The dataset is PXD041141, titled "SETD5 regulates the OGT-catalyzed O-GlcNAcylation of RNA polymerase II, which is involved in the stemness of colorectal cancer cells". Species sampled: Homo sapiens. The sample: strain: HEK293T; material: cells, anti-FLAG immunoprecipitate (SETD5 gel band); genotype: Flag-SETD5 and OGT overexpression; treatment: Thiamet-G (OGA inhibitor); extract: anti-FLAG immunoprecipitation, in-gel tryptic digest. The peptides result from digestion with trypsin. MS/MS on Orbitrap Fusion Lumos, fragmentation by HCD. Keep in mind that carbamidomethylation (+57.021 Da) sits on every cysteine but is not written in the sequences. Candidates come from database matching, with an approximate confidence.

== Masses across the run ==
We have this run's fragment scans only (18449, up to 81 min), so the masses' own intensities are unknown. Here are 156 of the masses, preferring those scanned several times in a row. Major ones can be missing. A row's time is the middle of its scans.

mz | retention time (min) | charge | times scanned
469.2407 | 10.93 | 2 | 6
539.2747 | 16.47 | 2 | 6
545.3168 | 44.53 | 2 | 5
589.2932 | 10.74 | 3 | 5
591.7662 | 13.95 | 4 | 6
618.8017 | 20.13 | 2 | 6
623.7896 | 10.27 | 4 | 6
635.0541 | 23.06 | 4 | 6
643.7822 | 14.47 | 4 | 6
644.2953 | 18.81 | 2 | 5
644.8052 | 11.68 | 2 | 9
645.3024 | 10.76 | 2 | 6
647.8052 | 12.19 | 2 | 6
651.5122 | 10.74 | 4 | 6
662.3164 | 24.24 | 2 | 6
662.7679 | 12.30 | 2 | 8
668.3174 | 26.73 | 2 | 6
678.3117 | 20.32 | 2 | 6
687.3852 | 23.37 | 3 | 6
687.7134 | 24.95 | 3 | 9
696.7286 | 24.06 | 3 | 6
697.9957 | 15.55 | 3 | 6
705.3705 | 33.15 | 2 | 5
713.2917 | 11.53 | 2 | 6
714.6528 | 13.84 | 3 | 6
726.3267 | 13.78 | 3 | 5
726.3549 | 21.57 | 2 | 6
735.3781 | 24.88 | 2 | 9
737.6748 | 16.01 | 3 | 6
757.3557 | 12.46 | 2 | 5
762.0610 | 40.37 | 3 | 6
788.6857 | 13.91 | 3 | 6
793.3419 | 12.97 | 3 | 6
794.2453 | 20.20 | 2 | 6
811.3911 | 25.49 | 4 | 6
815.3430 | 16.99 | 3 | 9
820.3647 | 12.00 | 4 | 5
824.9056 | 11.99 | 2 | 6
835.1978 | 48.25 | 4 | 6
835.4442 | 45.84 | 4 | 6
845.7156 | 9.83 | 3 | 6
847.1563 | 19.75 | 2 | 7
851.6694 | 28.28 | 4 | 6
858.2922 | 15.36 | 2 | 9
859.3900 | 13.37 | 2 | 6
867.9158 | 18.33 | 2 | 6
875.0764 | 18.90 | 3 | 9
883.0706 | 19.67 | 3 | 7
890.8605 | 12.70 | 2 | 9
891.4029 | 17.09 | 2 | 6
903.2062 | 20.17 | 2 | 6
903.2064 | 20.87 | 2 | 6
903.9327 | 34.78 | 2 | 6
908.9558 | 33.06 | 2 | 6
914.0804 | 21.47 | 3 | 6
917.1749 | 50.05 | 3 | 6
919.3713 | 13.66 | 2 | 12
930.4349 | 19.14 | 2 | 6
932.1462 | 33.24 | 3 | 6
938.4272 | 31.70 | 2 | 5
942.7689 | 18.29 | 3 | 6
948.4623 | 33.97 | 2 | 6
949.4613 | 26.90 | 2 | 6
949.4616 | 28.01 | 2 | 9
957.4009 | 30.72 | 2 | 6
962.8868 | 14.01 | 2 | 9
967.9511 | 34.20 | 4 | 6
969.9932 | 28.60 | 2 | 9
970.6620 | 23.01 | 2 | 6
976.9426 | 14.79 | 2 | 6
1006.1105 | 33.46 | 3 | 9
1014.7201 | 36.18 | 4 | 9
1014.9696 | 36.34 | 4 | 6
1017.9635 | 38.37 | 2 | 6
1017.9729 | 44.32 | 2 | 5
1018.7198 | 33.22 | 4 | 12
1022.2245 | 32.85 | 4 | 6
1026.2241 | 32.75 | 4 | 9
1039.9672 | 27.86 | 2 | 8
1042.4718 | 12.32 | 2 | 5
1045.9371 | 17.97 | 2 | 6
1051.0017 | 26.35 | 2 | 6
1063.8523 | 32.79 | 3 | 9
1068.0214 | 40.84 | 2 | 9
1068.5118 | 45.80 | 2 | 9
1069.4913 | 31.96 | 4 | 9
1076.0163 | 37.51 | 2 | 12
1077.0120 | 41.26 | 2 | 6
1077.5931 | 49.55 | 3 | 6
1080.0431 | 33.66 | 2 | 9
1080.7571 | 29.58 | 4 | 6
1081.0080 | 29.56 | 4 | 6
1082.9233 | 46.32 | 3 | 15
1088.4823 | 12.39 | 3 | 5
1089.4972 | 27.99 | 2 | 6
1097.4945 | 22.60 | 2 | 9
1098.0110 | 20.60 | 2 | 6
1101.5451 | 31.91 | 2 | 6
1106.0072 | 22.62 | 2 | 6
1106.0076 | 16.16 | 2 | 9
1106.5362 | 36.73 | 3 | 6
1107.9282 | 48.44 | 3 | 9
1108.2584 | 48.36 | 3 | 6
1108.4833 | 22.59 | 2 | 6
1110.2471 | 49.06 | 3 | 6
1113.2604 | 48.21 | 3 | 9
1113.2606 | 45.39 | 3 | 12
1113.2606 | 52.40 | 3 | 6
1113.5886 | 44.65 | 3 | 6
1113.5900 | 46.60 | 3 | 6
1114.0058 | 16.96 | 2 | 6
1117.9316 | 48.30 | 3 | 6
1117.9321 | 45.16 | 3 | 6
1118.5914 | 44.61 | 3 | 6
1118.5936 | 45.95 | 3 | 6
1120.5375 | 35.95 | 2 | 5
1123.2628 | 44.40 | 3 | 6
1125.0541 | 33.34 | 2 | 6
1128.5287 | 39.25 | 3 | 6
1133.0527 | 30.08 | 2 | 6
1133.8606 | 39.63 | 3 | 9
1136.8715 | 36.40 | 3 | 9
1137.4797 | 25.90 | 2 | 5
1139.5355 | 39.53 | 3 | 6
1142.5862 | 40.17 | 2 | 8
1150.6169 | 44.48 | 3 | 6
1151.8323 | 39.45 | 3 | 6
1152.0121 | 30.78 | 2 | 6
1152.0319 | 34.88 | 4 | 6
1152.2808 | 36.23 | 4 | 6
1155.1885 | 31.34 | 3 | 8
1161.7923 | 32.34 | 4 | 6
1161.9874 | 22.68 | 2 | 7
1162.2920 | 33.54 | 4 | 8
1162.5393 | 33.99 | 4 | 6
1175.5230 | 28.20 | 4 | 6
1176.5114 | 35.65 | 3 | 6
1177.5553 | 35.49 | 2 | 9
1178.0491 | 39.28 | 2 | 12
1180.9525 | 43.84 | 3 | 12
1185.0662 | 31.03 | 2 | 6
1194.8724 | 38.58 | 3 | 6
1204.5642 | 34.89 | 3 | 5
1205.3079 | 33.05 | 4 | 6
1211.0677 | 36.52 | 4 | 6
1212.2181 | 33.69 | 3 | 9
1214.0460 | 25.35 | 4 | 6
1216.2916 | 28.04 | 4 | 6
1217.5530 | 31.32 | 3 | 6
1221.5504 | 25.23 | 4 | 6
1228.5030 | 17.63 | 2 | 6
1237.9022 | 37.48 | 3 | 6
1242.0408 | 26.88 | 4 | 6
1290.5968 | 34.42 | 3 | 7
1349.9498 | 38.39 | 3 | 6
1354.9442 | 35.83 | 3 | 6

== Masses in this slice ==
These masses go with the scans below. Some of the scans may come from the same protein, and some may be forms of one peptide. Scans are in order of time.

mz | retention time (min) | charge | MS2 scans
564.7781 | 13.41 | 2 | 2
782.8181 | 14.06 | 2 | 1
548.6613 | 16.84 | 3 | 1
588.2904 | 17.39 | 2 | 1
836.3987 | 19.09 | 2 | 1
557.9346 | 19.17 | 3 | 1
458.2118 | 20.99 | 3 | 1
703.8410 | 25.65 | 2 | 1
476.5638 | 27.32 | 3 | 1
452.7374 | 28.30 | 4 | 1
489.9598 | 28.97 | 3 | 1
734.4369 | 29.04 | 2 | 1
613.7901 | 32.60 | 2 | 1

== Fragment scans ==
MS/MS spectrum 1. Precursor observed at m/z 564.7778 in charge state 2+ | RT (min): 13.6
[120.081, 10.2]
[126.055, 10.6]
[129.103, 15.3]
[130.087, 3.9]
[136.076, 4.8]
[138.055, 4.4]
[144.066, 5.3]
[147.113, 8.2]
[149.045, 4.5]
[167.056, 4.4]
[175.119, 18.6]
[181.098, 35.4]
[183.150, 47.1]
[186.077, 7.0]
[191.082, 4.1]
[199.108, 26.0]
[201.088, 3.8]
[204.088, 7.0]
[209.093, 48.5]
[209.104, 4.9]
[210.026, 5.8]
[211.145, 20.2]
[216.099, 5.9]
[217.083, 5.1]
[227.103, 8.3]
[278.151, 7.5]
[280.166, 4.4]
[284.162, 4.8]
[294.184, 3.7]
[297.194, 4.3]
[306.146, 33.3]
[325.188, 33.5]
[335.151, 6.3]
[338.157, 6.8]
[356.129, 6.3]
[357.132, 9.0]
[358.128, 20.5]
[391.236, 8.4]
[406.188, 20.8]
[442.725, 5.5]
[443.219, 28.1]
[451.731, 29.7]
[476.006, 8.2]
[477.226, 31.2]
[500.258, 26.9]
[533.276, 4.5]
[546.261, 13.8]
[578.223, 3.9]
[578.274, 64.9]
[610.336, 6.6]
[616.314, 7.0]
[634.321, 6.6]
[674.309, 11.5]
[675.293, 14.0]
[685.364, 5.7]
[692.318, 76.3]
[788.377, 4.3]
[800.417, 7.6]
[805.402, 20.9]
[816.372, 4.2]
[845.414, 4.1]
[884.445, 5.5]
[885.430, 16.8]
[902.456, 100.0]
Labelled peaks:
m/z 175.119: y1
m/z 335.151: y2
m/z 406.188: y3
m/z 477.226: y4
m/z 578.274: y5
m/z 692.318: y6
m/z 805.402: y7
m/z 902.456: y8
m/z 451.731: y8(2+)
m/z 500.258: y9(2+)
m/z 227.103: b2
m/z 674.309: y6-H2O
m/z 675.293: y6-NH3
m/z 788.377: y7-NH3
m/z 884.445: y8-H2O
m/z 885.430: y8-NH3
m/z 442.725: y8-H2O(2+)
m/z 443.219: y8-NH3(2+)
m/z 209.093: b2-H2O
m/z 306.146: b3-H2O
m/z 533.276: b5-H2O
m/z 634.321: b6-H2O
m/z 199.108: a2
m/z 183.150: internal-PL-CO
m/z 211.145: internal-PL
m/z 216.099: internal-NT
m/z 325.188: internal-PLN
Interpretation: EPPLNTAACR
Confidence: 99%
From: DDB1- and CUL4-associated factor 1 (DCAF1, Q9Y4B6)

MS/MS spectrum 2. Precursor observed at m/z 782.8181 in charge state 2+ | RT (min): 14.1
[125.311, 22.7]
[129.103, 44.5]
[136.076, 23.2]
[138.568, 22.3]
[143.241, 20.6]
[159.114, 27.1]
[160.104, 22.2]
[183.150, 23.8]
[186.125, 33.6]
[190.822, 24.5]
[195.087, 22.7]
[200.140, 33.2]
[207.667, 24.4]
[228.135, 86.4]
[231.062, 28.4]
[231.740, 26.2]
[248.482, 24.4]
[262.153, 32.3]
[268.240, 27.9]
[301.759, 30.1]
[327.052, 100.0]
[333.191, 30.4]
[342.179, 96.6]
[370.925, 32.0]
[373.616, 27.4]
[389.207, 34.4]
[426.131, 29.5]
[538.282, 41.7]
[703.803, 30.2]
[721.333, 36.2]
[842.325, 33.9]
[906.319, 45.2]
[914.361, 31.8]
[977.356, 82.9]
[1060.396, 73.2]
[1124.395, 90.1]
Labelled peaks:
m/z 906.319: y6
m/z 977.356: y7
m/z 1124.395: y8
m/z 228.135: b2
m/z 342.179: b3
m/z 129.103: y1-H2O
m/z 842.325: y6-CH4SO
m/z 1060.396: y8-CH4SO
m/z 200.140: a2
m/z 136.076: imm(Y)
Interpretation: INNVM[Oxidation]AM[Oxidation]CEYCK
Confidence: 90%
From: Zinc finger MYM-type protein 4 (ZMYM4, Q5VZL5)

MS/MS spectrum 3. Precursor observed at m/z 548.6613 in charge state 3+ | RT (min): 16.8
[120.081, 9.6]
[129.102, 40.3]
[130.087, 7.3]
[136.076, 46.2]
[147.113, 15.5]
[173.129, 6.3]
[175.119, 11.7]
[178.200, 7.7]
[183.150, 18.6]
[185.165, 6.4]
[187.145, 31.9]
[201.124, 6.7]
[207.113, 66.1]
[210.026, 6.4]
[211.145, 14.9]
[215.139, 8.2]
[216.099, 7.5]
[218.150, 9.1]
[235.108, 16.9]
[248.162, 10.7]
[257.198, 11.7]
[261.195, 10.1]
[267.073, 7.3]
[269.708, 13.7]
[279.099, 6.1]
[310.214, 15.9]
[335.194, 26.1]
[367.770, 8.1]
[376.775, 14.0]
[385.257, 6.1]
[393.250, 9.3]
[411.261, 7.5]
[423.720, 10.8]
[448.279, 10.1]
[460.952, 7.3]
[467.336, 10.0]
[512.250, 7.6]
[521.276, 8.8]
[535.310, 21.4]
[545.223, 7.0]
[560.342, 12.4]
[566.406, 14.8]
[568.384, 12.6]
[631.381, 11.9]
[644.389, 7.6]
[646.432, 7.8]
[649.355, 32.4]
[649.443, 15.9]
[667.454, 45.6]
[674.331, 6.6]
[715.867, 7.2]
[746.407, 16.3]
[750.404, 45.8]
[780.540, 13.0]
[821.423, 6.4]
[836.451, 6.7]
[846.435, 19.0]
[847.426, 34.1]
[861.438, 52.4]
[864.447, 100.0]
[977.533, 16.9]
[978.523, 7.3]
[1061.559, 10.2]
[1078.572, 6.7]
Labelled peaks:
m/z 147.113: y1
m/z 248.162: y2
m/z 335.194: y3
m/z 448.279: y4
m/z 535.310: y5
m/z 649.355: y6
m/z 750.404: y7
m/z 864.447: y8
m/z 977.533: y9
m/z 1078.572: y10
m/z 257.198: b2
m/z 129.102: b2(2+)
m/z 467.336: b4
m/z 566.406: b5
m/z 667.454: b6
m/z 780.540: b7
m/z 130.087: y1-NH3
m/z 846.435: y8-H2O
m/z 847.426: y8-NH3
m/z 423.720: y8-H2O(2+)
m/z 1061.559: y10-NH3
m/z 649.443: b6-H2O
m/z 173.129: internal-VT-CO
m/z 183.150: internal-PI-CO
m/z 187.145: internal-TI-CO
m/z 201.124: internal-VT
m/z 211.145: internal-PI
m/z 215.139: internal-TI
m/z 216.099: internal-NT
m/z 310.214: internal-PIV
m/z 411.261: internal-PIVT
Interpretation: KKPIVTINTNSISTK
Confidence: 99%
From: Zinc finger MYM-type protein 4 (ZMYM4, Q5VZL5)

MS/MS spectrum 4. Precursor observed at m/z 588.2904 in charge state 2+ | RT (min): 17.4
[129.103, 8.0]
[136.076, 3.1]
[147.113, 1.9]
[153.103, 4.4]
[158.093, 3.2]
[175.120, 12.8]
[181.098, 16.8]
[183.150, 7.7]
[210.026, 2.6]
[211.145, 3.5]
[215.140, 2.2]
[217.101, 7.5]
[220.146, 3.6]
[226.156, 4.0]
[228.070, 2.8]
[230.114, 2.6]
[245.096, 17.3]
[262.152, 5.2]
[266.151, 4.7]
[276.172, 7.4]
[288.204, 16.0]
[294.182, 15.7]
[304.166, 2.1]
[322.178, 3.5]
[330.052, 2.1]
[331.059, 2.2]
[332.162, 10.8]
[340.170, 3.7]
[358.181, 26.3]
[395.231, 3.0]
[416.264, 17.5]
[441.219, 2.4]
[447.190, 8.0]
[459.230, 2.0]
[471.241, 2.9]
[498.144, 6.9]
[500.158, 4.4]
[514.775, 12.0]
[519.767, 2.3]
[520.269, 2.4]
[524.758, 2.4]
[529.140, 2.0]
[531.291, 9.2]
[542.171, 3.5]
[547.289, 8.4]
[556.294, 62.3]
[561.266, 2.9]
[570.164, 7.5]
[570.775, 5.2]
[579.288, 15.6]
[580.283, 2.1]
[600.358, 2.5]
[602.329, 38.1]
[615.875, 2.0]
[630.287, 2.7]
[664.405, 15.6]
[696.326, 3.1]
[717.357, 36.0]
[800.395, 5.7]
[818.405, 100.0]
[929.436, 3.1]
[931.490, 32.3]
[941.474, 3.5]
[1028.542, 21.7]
Labelled peaks:
m/z 175.120: y1
m/z 288.204: y2
m/z 416.264: y3
m/z 531.291: y4
m/z 602.329: y5
m/z 717.357: y6
m/z 818.405: y7
m/z 931.490: y8
m/z 1028.542: y9
m/z 514.775: y9(2+)
m/z 245.096: b2
m/z 358.181: b3
m/z 459.230: b4
m/z 158.093: y1-NH3
m/z 800.395: y7-H2O
m/z 181.098: b2-CH4SO
m/z 294.182: b3-CH4SO
m/z 340.170: b3-H2O
m/z 395.231: b4-CH4SO
m/z 441.219: b4-H2O
m/z 696.326: b7-CH4SO
m/z 217.101: a2
m/z 556.294: precursor-CH4SO(2+)
m/z 579.288: precursor-H2O(2+)
m/z 183.150: internal-PI-CO
m/z 211.145: internal-PI
m/z 215.140: internal-IT
Interpretation: M[Oxidation]PITDADQIR
Confidence: 99%
From: DDB1- and CUL4-associated factor 1 (DCAF1, Q9Y4B6)

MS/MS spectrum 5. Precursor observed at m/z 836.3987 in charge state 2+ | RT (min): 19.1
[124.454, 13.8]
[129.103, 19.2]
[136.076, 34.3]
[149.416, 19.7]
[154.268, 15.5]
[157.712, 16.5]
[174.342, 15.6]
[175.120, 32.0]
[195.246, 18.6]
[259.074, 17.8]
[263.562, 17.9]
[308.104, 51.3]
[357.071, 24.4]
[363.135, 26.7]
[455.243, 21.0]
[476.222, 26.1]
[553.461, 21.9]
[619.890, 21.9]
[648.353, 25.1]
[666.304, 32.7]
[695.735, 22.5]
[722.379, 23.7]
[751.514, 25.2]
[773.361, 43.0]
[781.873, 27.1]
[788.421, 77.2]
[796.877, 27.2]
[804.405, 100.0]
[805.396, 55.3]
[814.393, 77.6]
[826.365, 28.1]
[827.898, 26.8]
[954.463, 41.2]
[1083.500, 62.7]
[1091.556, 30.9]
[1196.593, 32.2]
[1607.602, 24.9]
Labelled peaks:
m/z 175.120: y1
m/z 826.365: y6
m/z 954.463: y7
m/z 1083.500: y8
m/z 1196.593: y9
m/z 363.135: b3
m/z 476.222: b4
m/z 804.405: precursor-CH4SO(2+)
m/z 827.898: precursor-NH3(2+)
m/z 136.076: imm(Y)
Interpretation: M[Oxidation]SQLIEKETEEYR
Confidence: 99%
From: DDB1- and CUL4-associated factor 1 (DCAF1, Q9Y4B6)

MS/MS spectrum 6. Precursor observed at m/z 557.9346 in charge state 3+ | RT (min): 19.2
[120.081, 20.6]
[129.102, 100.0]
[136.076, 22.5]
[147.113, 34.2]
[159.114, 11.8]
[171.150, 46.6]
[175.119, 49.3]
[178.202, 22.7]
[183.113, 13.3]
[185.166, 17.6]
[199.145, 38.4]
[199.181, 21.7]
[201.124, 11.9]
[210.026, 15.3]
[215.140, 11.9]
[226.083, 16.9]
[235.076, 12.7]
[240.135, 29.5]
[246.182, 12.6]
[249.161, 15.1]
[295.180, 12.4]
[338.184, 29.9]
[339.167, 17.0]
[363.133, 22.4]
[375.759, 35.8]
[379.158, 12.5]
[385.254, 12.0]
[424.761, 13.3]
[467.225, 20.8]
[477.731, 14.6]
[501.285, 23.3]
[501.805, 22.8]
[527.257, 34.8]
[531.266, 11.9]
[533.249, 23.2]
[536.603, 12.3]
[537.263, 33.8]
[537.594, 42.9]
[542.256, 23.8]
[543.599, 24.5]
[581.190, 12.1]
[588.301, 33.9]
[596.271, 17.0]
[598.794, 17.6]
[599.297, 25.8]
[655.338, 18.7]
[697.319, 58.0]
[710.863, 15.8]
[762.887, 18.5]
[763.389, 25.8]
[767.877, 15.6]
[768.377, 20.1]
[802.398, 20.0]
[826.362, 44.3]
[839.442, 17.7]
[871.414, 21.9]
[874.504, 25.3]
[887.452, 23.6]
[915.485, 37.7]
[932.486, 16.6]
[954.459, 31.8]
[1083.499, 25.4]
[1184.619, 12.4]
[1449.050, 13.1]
Same neutral mass as scan 5, at another charge and at about the same time. Shared peaks include that scan's b3, y1, y6, y7 and y8.
Labelled peaks:
m/z 175.119: y1
m/z 338.184: y2
m/z 467.225: y3
m/z 596.271: y4
m/z 697.319: y5
m/z 826.362: y6
m/z 954.459: y7
m/z 477.731: y7(2+)
m/z 1083.499: y8
m/z 542.256: y8(2+)
m/z 598.794: y9(2+)
m/z 655.338: y10(2+)
m/z 762.887: y12(2+)
m/z 235.076: b2
m/z 363.133: b3
m/z 533.249: y8-H2O(2+)
m/z 536.603: precursor-CH4SO(3+)
m/z 136.076: imm(Y)
m/z 599.297: y9(2+) iso1
m/z 763.389: y12(2+) iso1
Interpretation: M[Oxidation]SQLIEKETEEYR
Confidence: 99%
From: DDB1- and CUL4-associated factor 1 (DCAF1, Q9Y4B6)

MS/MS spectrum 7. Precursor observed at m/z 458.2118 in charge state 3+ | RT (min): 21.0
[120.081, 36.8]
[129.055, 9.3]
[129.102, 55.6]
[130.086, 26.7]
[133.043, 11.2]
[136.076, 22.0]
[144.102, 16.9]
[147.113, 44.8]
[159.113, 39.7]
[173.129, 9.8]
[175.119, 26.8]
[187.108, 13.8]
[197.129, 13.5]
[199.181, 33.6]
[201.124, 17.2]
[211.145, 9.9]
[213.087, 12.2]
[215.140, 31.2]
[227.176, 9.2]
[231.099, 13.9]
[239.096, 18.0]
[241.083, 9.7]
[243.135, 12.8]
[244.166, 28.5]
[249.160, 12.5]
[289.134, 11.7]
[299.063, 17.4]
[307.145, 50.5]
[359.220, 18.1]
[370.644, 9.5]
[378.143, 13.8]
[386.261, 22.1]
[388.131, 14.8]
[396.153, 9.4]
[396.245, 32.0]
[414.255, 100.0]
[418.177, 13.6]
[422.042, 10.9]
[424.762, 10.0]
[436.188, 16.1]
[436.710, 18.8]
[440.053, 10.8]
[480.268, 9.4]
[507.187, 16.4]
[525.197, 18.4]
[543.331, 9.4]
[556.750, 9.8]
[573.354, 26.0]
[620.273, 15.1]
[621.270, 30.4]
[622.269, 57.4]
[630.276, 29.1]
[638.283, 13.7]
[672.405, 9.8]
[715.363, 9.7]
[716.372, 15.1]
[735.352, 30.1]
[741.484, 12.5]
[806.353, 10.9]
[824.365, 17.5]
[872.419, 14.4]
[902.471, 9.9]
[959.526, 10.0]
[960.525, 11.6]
Labelled peaks:
m/z 147.113: y1
m/z 307.145: y2
m/z 436.188: y3
m/z 622.269: y4
m/z 735.352: y5
m/z 872.419: y6
m/z 436.710: y6(2+)
m/z 630.276: y9(2+)
m/z 243.135: b2
m/z 638.283: b5
m/z 129.102: y1-H2O
m/z 130.086: y1-NH3
m/z 289.134: y2-H2O
m/z 418.177: y3-H2O
m/z 556.750: y8-H2O(2+)
m/z 621.270: y9-H2O(2+)
m/z 620.273: b5-H2O
m/z 215.140: a2
m/z 378.143: internal-EEH-H2O
m/z 396.153: internal-EEH
m/z 525.197: internal-EEEH
m/z 133.043: imm(C(cam))
Interpretation: IEEEHLWECK
Confidence: 99%
From: Zinc finger MYM-type protein 4 (ZMYM4, Q5VZL5)

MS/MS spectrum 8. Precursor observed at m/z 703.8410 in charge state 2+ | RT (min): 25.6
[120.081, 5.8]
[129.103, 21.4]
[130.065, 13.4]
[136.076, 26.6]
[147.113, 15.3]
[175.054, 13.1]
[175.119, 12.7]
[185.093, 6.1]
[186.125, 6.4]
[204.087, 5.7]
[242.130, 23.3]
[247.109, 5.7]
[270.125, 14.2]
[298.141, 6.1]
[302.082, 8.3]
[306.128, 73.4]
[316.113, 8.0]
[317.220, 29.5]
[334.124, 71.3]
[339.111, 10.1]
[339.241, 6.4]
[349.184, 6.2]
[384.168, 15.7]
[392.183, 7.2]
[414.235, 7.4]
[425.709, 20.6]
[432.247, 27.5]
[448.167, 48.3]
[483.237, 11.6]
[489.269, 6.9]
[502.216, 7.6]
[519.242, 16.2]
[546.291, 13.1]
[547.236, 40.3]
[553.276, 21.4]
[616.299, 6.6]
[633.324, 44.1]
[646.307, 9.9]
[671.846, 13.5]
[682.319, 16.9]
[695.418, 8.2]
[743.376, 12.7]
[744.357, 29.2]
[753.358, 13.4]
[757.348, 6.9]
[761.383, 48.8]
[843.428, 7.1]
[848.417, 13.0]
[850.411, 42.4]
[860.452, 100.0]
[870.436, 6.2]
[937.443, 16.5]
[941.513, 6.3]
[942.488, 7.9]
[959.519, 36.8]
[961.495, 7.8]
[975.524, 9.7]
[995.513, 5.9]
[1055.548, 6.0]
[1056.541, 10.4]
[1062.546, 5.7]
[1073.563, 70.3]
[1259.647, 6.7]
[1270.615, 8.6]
Labelled peaks:
m/z 147.113: y1
m/z 317.220: y3
m/z 432.247: y4
m/z 546.291: y5
m/z 633.324: y6
m/z 761.383: y7
m/z 860.452: y8
m/z 959.519: y9
m/z 1073.563: y10
m/z 1259.647: y11
m/z 334.124: b2
m/z 448.167: b3
m/z 547.236: b4
m/z 646.307: b5
m/z 129.103: y1-H2O
m/z 414.235: y4-H2O
m/z 616.299: y6-NH3
m/z 743.376: y7-H2O
m/z 744.357: y7-NH3
m/z 843.428: y8-NH3
m/z 941.513: y9-H2O
m/z 942.488: y9-NH3
m/z 1055.548: y10-H2O
m/z 1056.541: y10-NH3
m/z 270.125: b2-CH4SO
m/z 316.113: b2-H2O
m/z 384.168: b3-CH4SO
m/z 483.237: b4-CH4SO
m/z 306.128: a2
m/z 519.242: a4
m/z 671.846: precursor-CH4SO(2+)
Interpretation: M[Oxidation]WNVVQSNN[Deamidated]GIK
Confidence: 90%
Alternatives: MW[Oxidation]NVVQSNN[Deamidated]GIK (10%)
From: DDB1- and CUL4-associated factor 1 (DCAF1, Q9Y4B6)

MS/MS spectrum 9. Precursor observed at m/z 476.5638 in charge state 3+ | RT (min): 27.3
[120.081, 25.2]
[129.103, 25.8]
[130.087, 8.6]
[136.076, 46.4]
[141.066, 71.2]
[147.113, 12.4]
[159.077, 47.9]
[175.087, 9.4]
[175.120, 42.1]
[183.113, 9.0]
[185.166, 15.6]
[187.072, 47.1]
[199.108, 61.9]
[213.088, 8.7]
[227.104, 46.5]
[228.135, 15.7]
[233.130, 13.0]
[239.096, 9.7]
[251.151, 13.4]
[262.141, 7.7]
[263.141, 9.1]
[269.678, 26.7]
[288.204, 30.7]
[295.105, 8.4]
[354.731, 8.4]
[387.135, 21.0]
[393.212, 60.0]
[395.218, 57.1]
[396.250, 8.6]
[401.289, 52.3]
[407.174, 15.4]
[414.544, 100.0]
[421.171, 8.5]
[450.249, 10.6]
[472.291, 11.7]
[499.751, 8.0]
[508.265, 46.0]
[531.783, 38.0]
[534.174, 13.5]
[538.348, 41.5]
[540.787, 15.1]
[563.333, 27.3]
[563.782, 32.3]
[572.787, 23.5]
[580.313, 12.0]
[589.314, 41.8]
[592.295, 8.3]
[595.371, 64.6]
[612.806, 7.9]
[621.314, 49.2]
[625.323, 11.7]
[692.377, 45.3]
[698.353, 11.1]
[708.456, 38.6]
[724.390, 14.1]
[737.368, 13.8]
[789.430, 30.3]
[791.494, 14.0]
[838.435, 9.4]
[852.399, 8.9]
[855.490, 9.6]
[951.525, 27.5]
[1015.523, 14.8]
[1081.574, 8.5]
Labelled peaks:
m/z 175.120: y1
m/z 288.204: y2
m/z 401.289: y3
m/z 538.348: y4
m/z 269.678: y4(2+)
m/z 595.371: y5
m/z 708.456: y6
m/z 354.731: y6(2+)
m/z 855.490: y7
m/z 1015.523: y8
m/z 508.265: y8(2+)
m/z 572.787: y9(2+)
m/z 621.314: y10(2+)
m/z 414.544: y10(3+)
m/z 187.072: b2
m/z 791.494: y7-CH4SO
m/z 951.525: y8-CH4SO
m/z 499.751: y8-NH3(2+)
m/z 540.787: y9-CH4SO(2+)
m/z 563.782: y9-H2O(2+)
m/z 589.314: y10-CH4SO(2+)
m/z 612.806: y10-NH3(2+)
m/z 159.077: a2
m/z 387.135: internal-PEC
m/z 534.174: internal-PECM[Oxidation]
Interpretation: ADPECM[Oxidation]LGHLLR
Confidence: 99%
From: DDB1- and CUL4-associated factor 1 (DCAF1, Q9Y4B6)

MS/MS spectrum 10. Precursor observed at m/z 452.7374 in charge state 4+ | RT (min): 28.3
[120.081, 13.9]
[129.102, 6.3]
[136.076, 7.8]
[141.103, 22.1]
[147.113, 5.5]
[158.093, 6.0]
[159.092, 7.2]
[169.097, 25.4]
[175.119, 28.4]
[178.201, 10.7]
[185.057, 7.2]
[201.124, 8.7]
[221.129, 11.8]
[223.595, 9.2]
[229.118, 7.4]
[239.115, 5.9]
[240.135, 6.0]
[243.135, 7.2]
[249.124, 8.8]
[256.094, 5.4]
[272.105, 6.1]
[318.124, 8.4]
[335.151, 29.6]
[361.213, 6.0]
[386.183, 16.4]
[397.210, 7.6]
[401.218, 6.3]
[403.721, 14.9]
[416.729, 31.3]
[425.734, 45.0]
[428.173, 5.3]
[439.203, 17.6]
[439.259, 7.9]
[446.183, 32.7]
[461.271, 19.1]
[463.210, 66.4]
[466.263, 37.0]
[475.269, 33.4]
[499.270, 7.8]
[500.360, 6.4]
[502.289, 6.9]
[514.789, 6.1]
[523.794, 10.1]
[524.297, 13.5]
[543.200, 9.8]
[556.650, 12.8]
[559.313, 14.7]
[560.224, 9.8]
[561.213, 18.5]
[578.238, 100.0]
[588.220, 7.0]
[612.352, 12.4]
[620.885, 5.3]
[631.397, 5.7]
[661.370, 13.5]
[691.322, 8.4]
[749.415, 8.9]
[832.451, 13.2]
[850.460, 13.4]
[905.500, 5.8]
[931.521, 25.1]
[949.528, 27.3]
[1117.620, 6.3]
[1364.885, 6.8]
Labelled peaks:
m/z 175.119: y1
m/z 335.151: y2
m/z 463.210: y3
m/z 578.238: y4
m/z 691.322: y5
m/z 249.124: b2
m/z 386.183: b3
m/z 499.270: b4
m/z 612.352: b5
m/z 749.415: b6
m/z 850.460: b7
m/z 425.734: b7(2+)
m/z 949.528: b8
m/z 475.269: b8(2+)
m/z 523.794: b9(2+)
m/z 1117.620: b10
m/z 559.313: b10(2+)
m/z 158.093: y1-NH3
m/z 318.124: y2-NH3
m/z 446.183: y3-NH3
m/z 223.595: y3-NH3(2+)
m/z 560.224: y4-H2O
m/z 561.213: y4-NH3
m/z 832.451: b7-H2O
m/z 416.729: b7-H2O(2+)
m/z 931.521: b8-H2O
m/z 466.263: b8-H2O(2+)
m/z 514.789: b9-H2O(2+)
m/z 221.129: a2
m/z 141.103: internal-PA-CO
m/z 169.097: internal-PA
m/z 201.124: internal-TV
m/z 229.118: internal-LD
m/z 239.115: internal-HT
m/z 397.210: internal-PALD
m/z 120.081: imm(F)
Interpretation: TFHLLHTVPALDQCR
Confidence: 99%
From: DDB1- and CUL4-associated factor 1 (DCAF1, Q9Y4B6)

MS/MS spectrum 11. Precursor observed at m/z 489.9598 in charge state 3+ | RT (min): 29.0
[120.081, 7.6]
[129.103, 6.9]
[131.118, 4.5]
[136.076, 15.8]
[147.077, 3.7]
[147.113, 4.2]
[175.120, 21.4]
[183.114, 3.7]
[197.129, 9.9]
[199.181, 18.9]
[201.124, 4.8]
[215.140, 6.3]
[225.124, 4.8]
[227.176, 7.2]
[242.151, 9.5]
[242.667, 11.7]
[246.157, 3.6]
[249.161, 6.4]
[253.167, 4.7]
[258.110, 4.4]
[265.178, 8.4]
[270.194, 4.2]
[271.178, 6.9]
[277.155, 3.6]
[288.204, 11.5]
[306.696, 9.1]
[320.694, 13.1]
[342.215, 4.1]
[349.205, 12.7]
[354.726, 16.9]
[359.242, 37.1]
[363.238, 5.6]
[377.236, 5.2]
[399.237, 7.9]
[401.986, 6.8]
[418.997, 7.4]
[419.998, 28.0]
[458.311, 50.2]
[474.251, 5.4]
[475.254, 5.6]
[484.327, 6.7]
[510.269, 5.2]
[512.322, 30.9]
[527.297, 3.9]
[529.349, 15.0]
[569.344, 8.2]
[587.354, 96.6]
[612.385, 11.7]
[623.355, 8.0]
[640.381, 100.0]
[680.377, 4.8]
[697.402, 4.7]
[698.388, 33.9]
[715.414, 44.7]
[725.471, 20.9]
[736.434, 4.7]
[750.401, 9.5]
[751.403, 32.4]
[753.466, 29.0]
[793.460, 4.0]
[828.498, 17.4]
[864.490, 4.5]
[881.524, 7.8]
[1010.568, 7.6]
Labelled peaks:
m/z 175.120: y1
m/z 288.204: y2
m/z 359.242: y3
m/z 458.311: y4
m/z 587.354: y5
m/z 715.414: y6
m/z 828.498: y7
m/z 270.194: b2
m/z 399.237: b3
m/z 512.322: b4
m/z 640.381: b5
m/z 320.694: b5(2+)
m/z 753.466: b6
m/z 377.236: b6(2+)
m/z 881.524: b7
m/z 1010.568: b8
m/z 271.178: y2-NH3
m/z 342.215: y3-NH3
m/z 569.344: y5-H2O
m/z 697.402: y6-H2O
m/z 698.388: y6-NH3
m/z 349.205: y6-H2O(2+)
m/z 253.167: b2-NH3
m/z 623.355: b5-NH3
m/z 736.434: b6-NH3
m/z 864.490: b7-NH3
m/z 484.327: a4
m/z 612.385: a5
m/z 725.471: a6
m/z 242.151: internal-LQ
m/z 258.110: internal-QE
m/z 527.297: internal-RELQ
Interpretation: LRELQLQEVALR
Confidence: 99%
From: DDB1- and CUL4-associated factor 1 (DCAF1, Q9Y4B6)

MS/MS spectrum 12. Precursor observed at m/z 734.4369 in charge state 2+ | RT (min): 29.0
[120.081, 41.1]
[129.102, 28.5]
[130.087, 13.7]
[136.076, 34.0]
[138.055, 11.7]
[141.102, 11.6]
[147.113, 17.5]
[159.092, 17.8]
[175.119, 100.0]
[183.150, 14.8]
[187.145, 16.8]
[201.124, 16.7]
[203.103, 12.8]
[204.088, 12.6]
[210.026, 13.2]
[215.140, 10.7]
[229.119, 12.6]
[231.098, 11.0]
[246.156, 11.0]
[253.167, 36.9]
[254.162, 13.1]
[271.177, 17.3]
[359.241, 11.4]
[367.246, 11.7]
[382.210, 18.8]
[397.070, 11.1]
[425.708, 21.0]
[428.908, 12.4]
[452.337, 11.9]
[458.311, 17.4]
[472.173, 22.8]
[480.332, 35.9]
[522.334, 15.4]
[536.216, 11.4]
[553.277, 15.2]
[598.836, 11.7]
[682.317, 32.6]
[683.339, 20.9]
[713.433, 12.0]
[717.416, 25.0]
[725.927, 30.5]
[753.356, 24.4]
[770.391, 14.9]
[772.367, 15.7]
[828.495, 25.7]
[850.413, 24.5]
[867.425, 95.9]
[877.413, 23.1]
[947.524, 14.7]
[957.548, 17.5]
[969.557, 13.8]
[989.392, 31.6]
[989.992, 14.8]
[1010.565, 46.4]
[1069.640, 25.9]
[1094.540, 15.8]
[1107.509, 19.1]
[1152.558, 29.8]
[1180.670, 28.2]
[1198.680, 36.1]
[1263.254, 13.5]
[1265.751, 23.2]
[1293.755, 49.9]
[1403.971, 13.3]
The same neutral mass as scan 11, at another charge and at about the same time. Shared peaks include that scan's b8, y1, y3, y4 and y7.
Labelled peaks:
m/z 175.119: y1
m/z 359.241: y3
m/z 458.311: y4
m/z 828.495: y7
m/z 1069.640: y9
m/z 1198.680: y10
m/z 1010.565: b8
m/z 1180.670: b10
m/z 1293.755: b11
m/z 271.177: y2-NH3
m/z 253.167: b2-NH3
m/z 382.210: b3-NH3
m/z 725.927: precursor-NH3(2+)
Interpretation: LRELQLQEVALR
Confidence: 99%
From: DDB1- and CUL4-associated factor 1 (DCAF1, Q9Y4B6)

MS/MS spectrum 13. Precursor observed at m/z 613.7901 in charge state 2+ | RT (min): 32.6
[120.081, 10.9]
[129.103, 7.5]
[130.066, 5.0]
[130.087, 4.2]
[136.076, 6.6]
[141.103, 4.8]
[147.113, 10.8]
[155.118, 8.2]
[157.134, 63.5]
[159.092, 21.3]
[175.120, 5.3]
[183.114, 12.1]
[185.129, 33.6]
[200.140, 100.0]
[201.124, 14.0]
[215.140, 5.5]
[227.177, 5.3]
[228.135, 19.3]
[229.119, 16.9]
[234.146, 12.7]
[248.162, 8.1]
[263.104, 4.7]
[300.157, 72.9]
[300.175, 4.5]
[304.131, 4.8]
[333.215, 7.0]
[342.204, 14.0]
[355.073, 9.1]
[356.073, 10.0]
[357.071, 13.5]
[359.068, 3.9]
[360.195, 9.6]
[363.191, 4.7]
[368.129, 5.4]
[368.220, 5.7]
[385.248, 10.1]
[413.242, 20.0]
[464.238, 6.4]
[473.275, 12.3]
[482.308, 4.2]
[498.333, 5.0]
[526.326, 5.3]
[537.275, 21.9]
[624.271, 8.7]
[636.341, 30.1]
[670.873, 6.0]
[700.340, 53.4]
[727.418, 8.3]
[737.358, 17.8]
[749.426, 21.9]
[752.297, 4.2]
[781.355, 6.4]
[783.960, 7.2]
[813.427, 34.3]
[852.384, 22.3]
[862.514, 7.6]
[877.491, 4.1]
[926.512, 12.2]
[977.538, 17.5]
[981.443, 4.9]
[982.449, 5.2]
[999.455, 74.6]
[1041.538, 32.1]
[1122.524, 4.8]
Labelled peaks:
m/z 147.113: y1
m/z 248.162: y2
m/z 363.191: y3
m/z 464.238: y4
m/z 624.271: y5
m/z 737.358: y6
m/z 852.384: y7
m/z 999.455: y8
m/z 228.135: b2
m/z 129.103: y1-H2O
m/z 130.087: y1-NH3
m/z 981.443: y8-H2O
m/z 200.140: a2
m/z 120.081: imm(F)
m/z 982.449: y8-H2O iso1
Interpretation: NIFDLCTDTK
Confidence: 99%
From: DDB1- and CUL4-associated factor 1 (DCAF1, Q9Y4B6)
Probably co-isolated: ALDLLYGM[Oxidation]VSK, 2+, precursor 613.33. Ions: b2 185.129, y2 234.146, b3 300.157, y3 333.215, b4 413.242, b5 526.326, y5 537.275, y6 700.340, y7 813.427, y8 926.512, y9 1041.538

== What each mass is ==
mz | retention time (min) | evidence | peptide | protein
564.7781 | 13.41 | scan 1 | EPPLNTAACR | DCAF1
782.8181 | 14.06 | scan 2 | INNVM[Oxidation]AM[Oxidation]CEYCK | ZMYM4
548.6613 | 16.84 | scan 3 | KKPIVTINTNSISTK | ZMYM4
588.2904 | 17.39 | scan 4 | M[Oxidation]PITDADQIR | DCAF1
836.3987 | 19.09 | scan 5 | M[Oxidation]SQLIEKETEEYR | DCAF1
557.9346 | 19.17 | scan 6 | M[Oxidation]SQLIEKETEEYR | DCAF1
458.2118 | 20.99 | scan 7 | IEEEHLWECK | ZMYM4
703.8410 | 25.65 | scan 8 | M[Oxidation]WNVVQSNN[Deamidated]GIK (site uncertain) | DCAF1
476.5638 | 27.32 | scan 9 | ADPECM[Oxidation]LGHLLR | DCAF1
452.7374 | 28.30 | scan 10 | TFHLLHTVPALDQCR | DCAF1
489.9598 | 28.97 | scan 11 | LRELQLQEVALR | DCAF1
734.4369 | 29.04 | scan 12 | LRELQLQEVALR | DCAF1
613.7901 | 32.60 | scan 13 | NIFDLCTDTK | DCAF1

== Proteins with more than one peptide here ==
- Scans 1, 4, 5, 6, 8, 9, 10, 11, 12 and 13: 8 peptides of DDB1- and CUL4-associated factor 1 (DCAF1, Q9Y4B6). These scans cover residues 38-50, 65-76, 98-107, 179-190, 725-736, 746-755, 1284-1298 and 1353-1362 of its 1507 residues.
- Scans 2, 3 and 7: 3 peptides of Zinc finger MYM-type protein 4 (ZMYM4, Q5VZL5). These scans cover residues 429-443, 722-733 and 1360-1369 of its 1548 residues.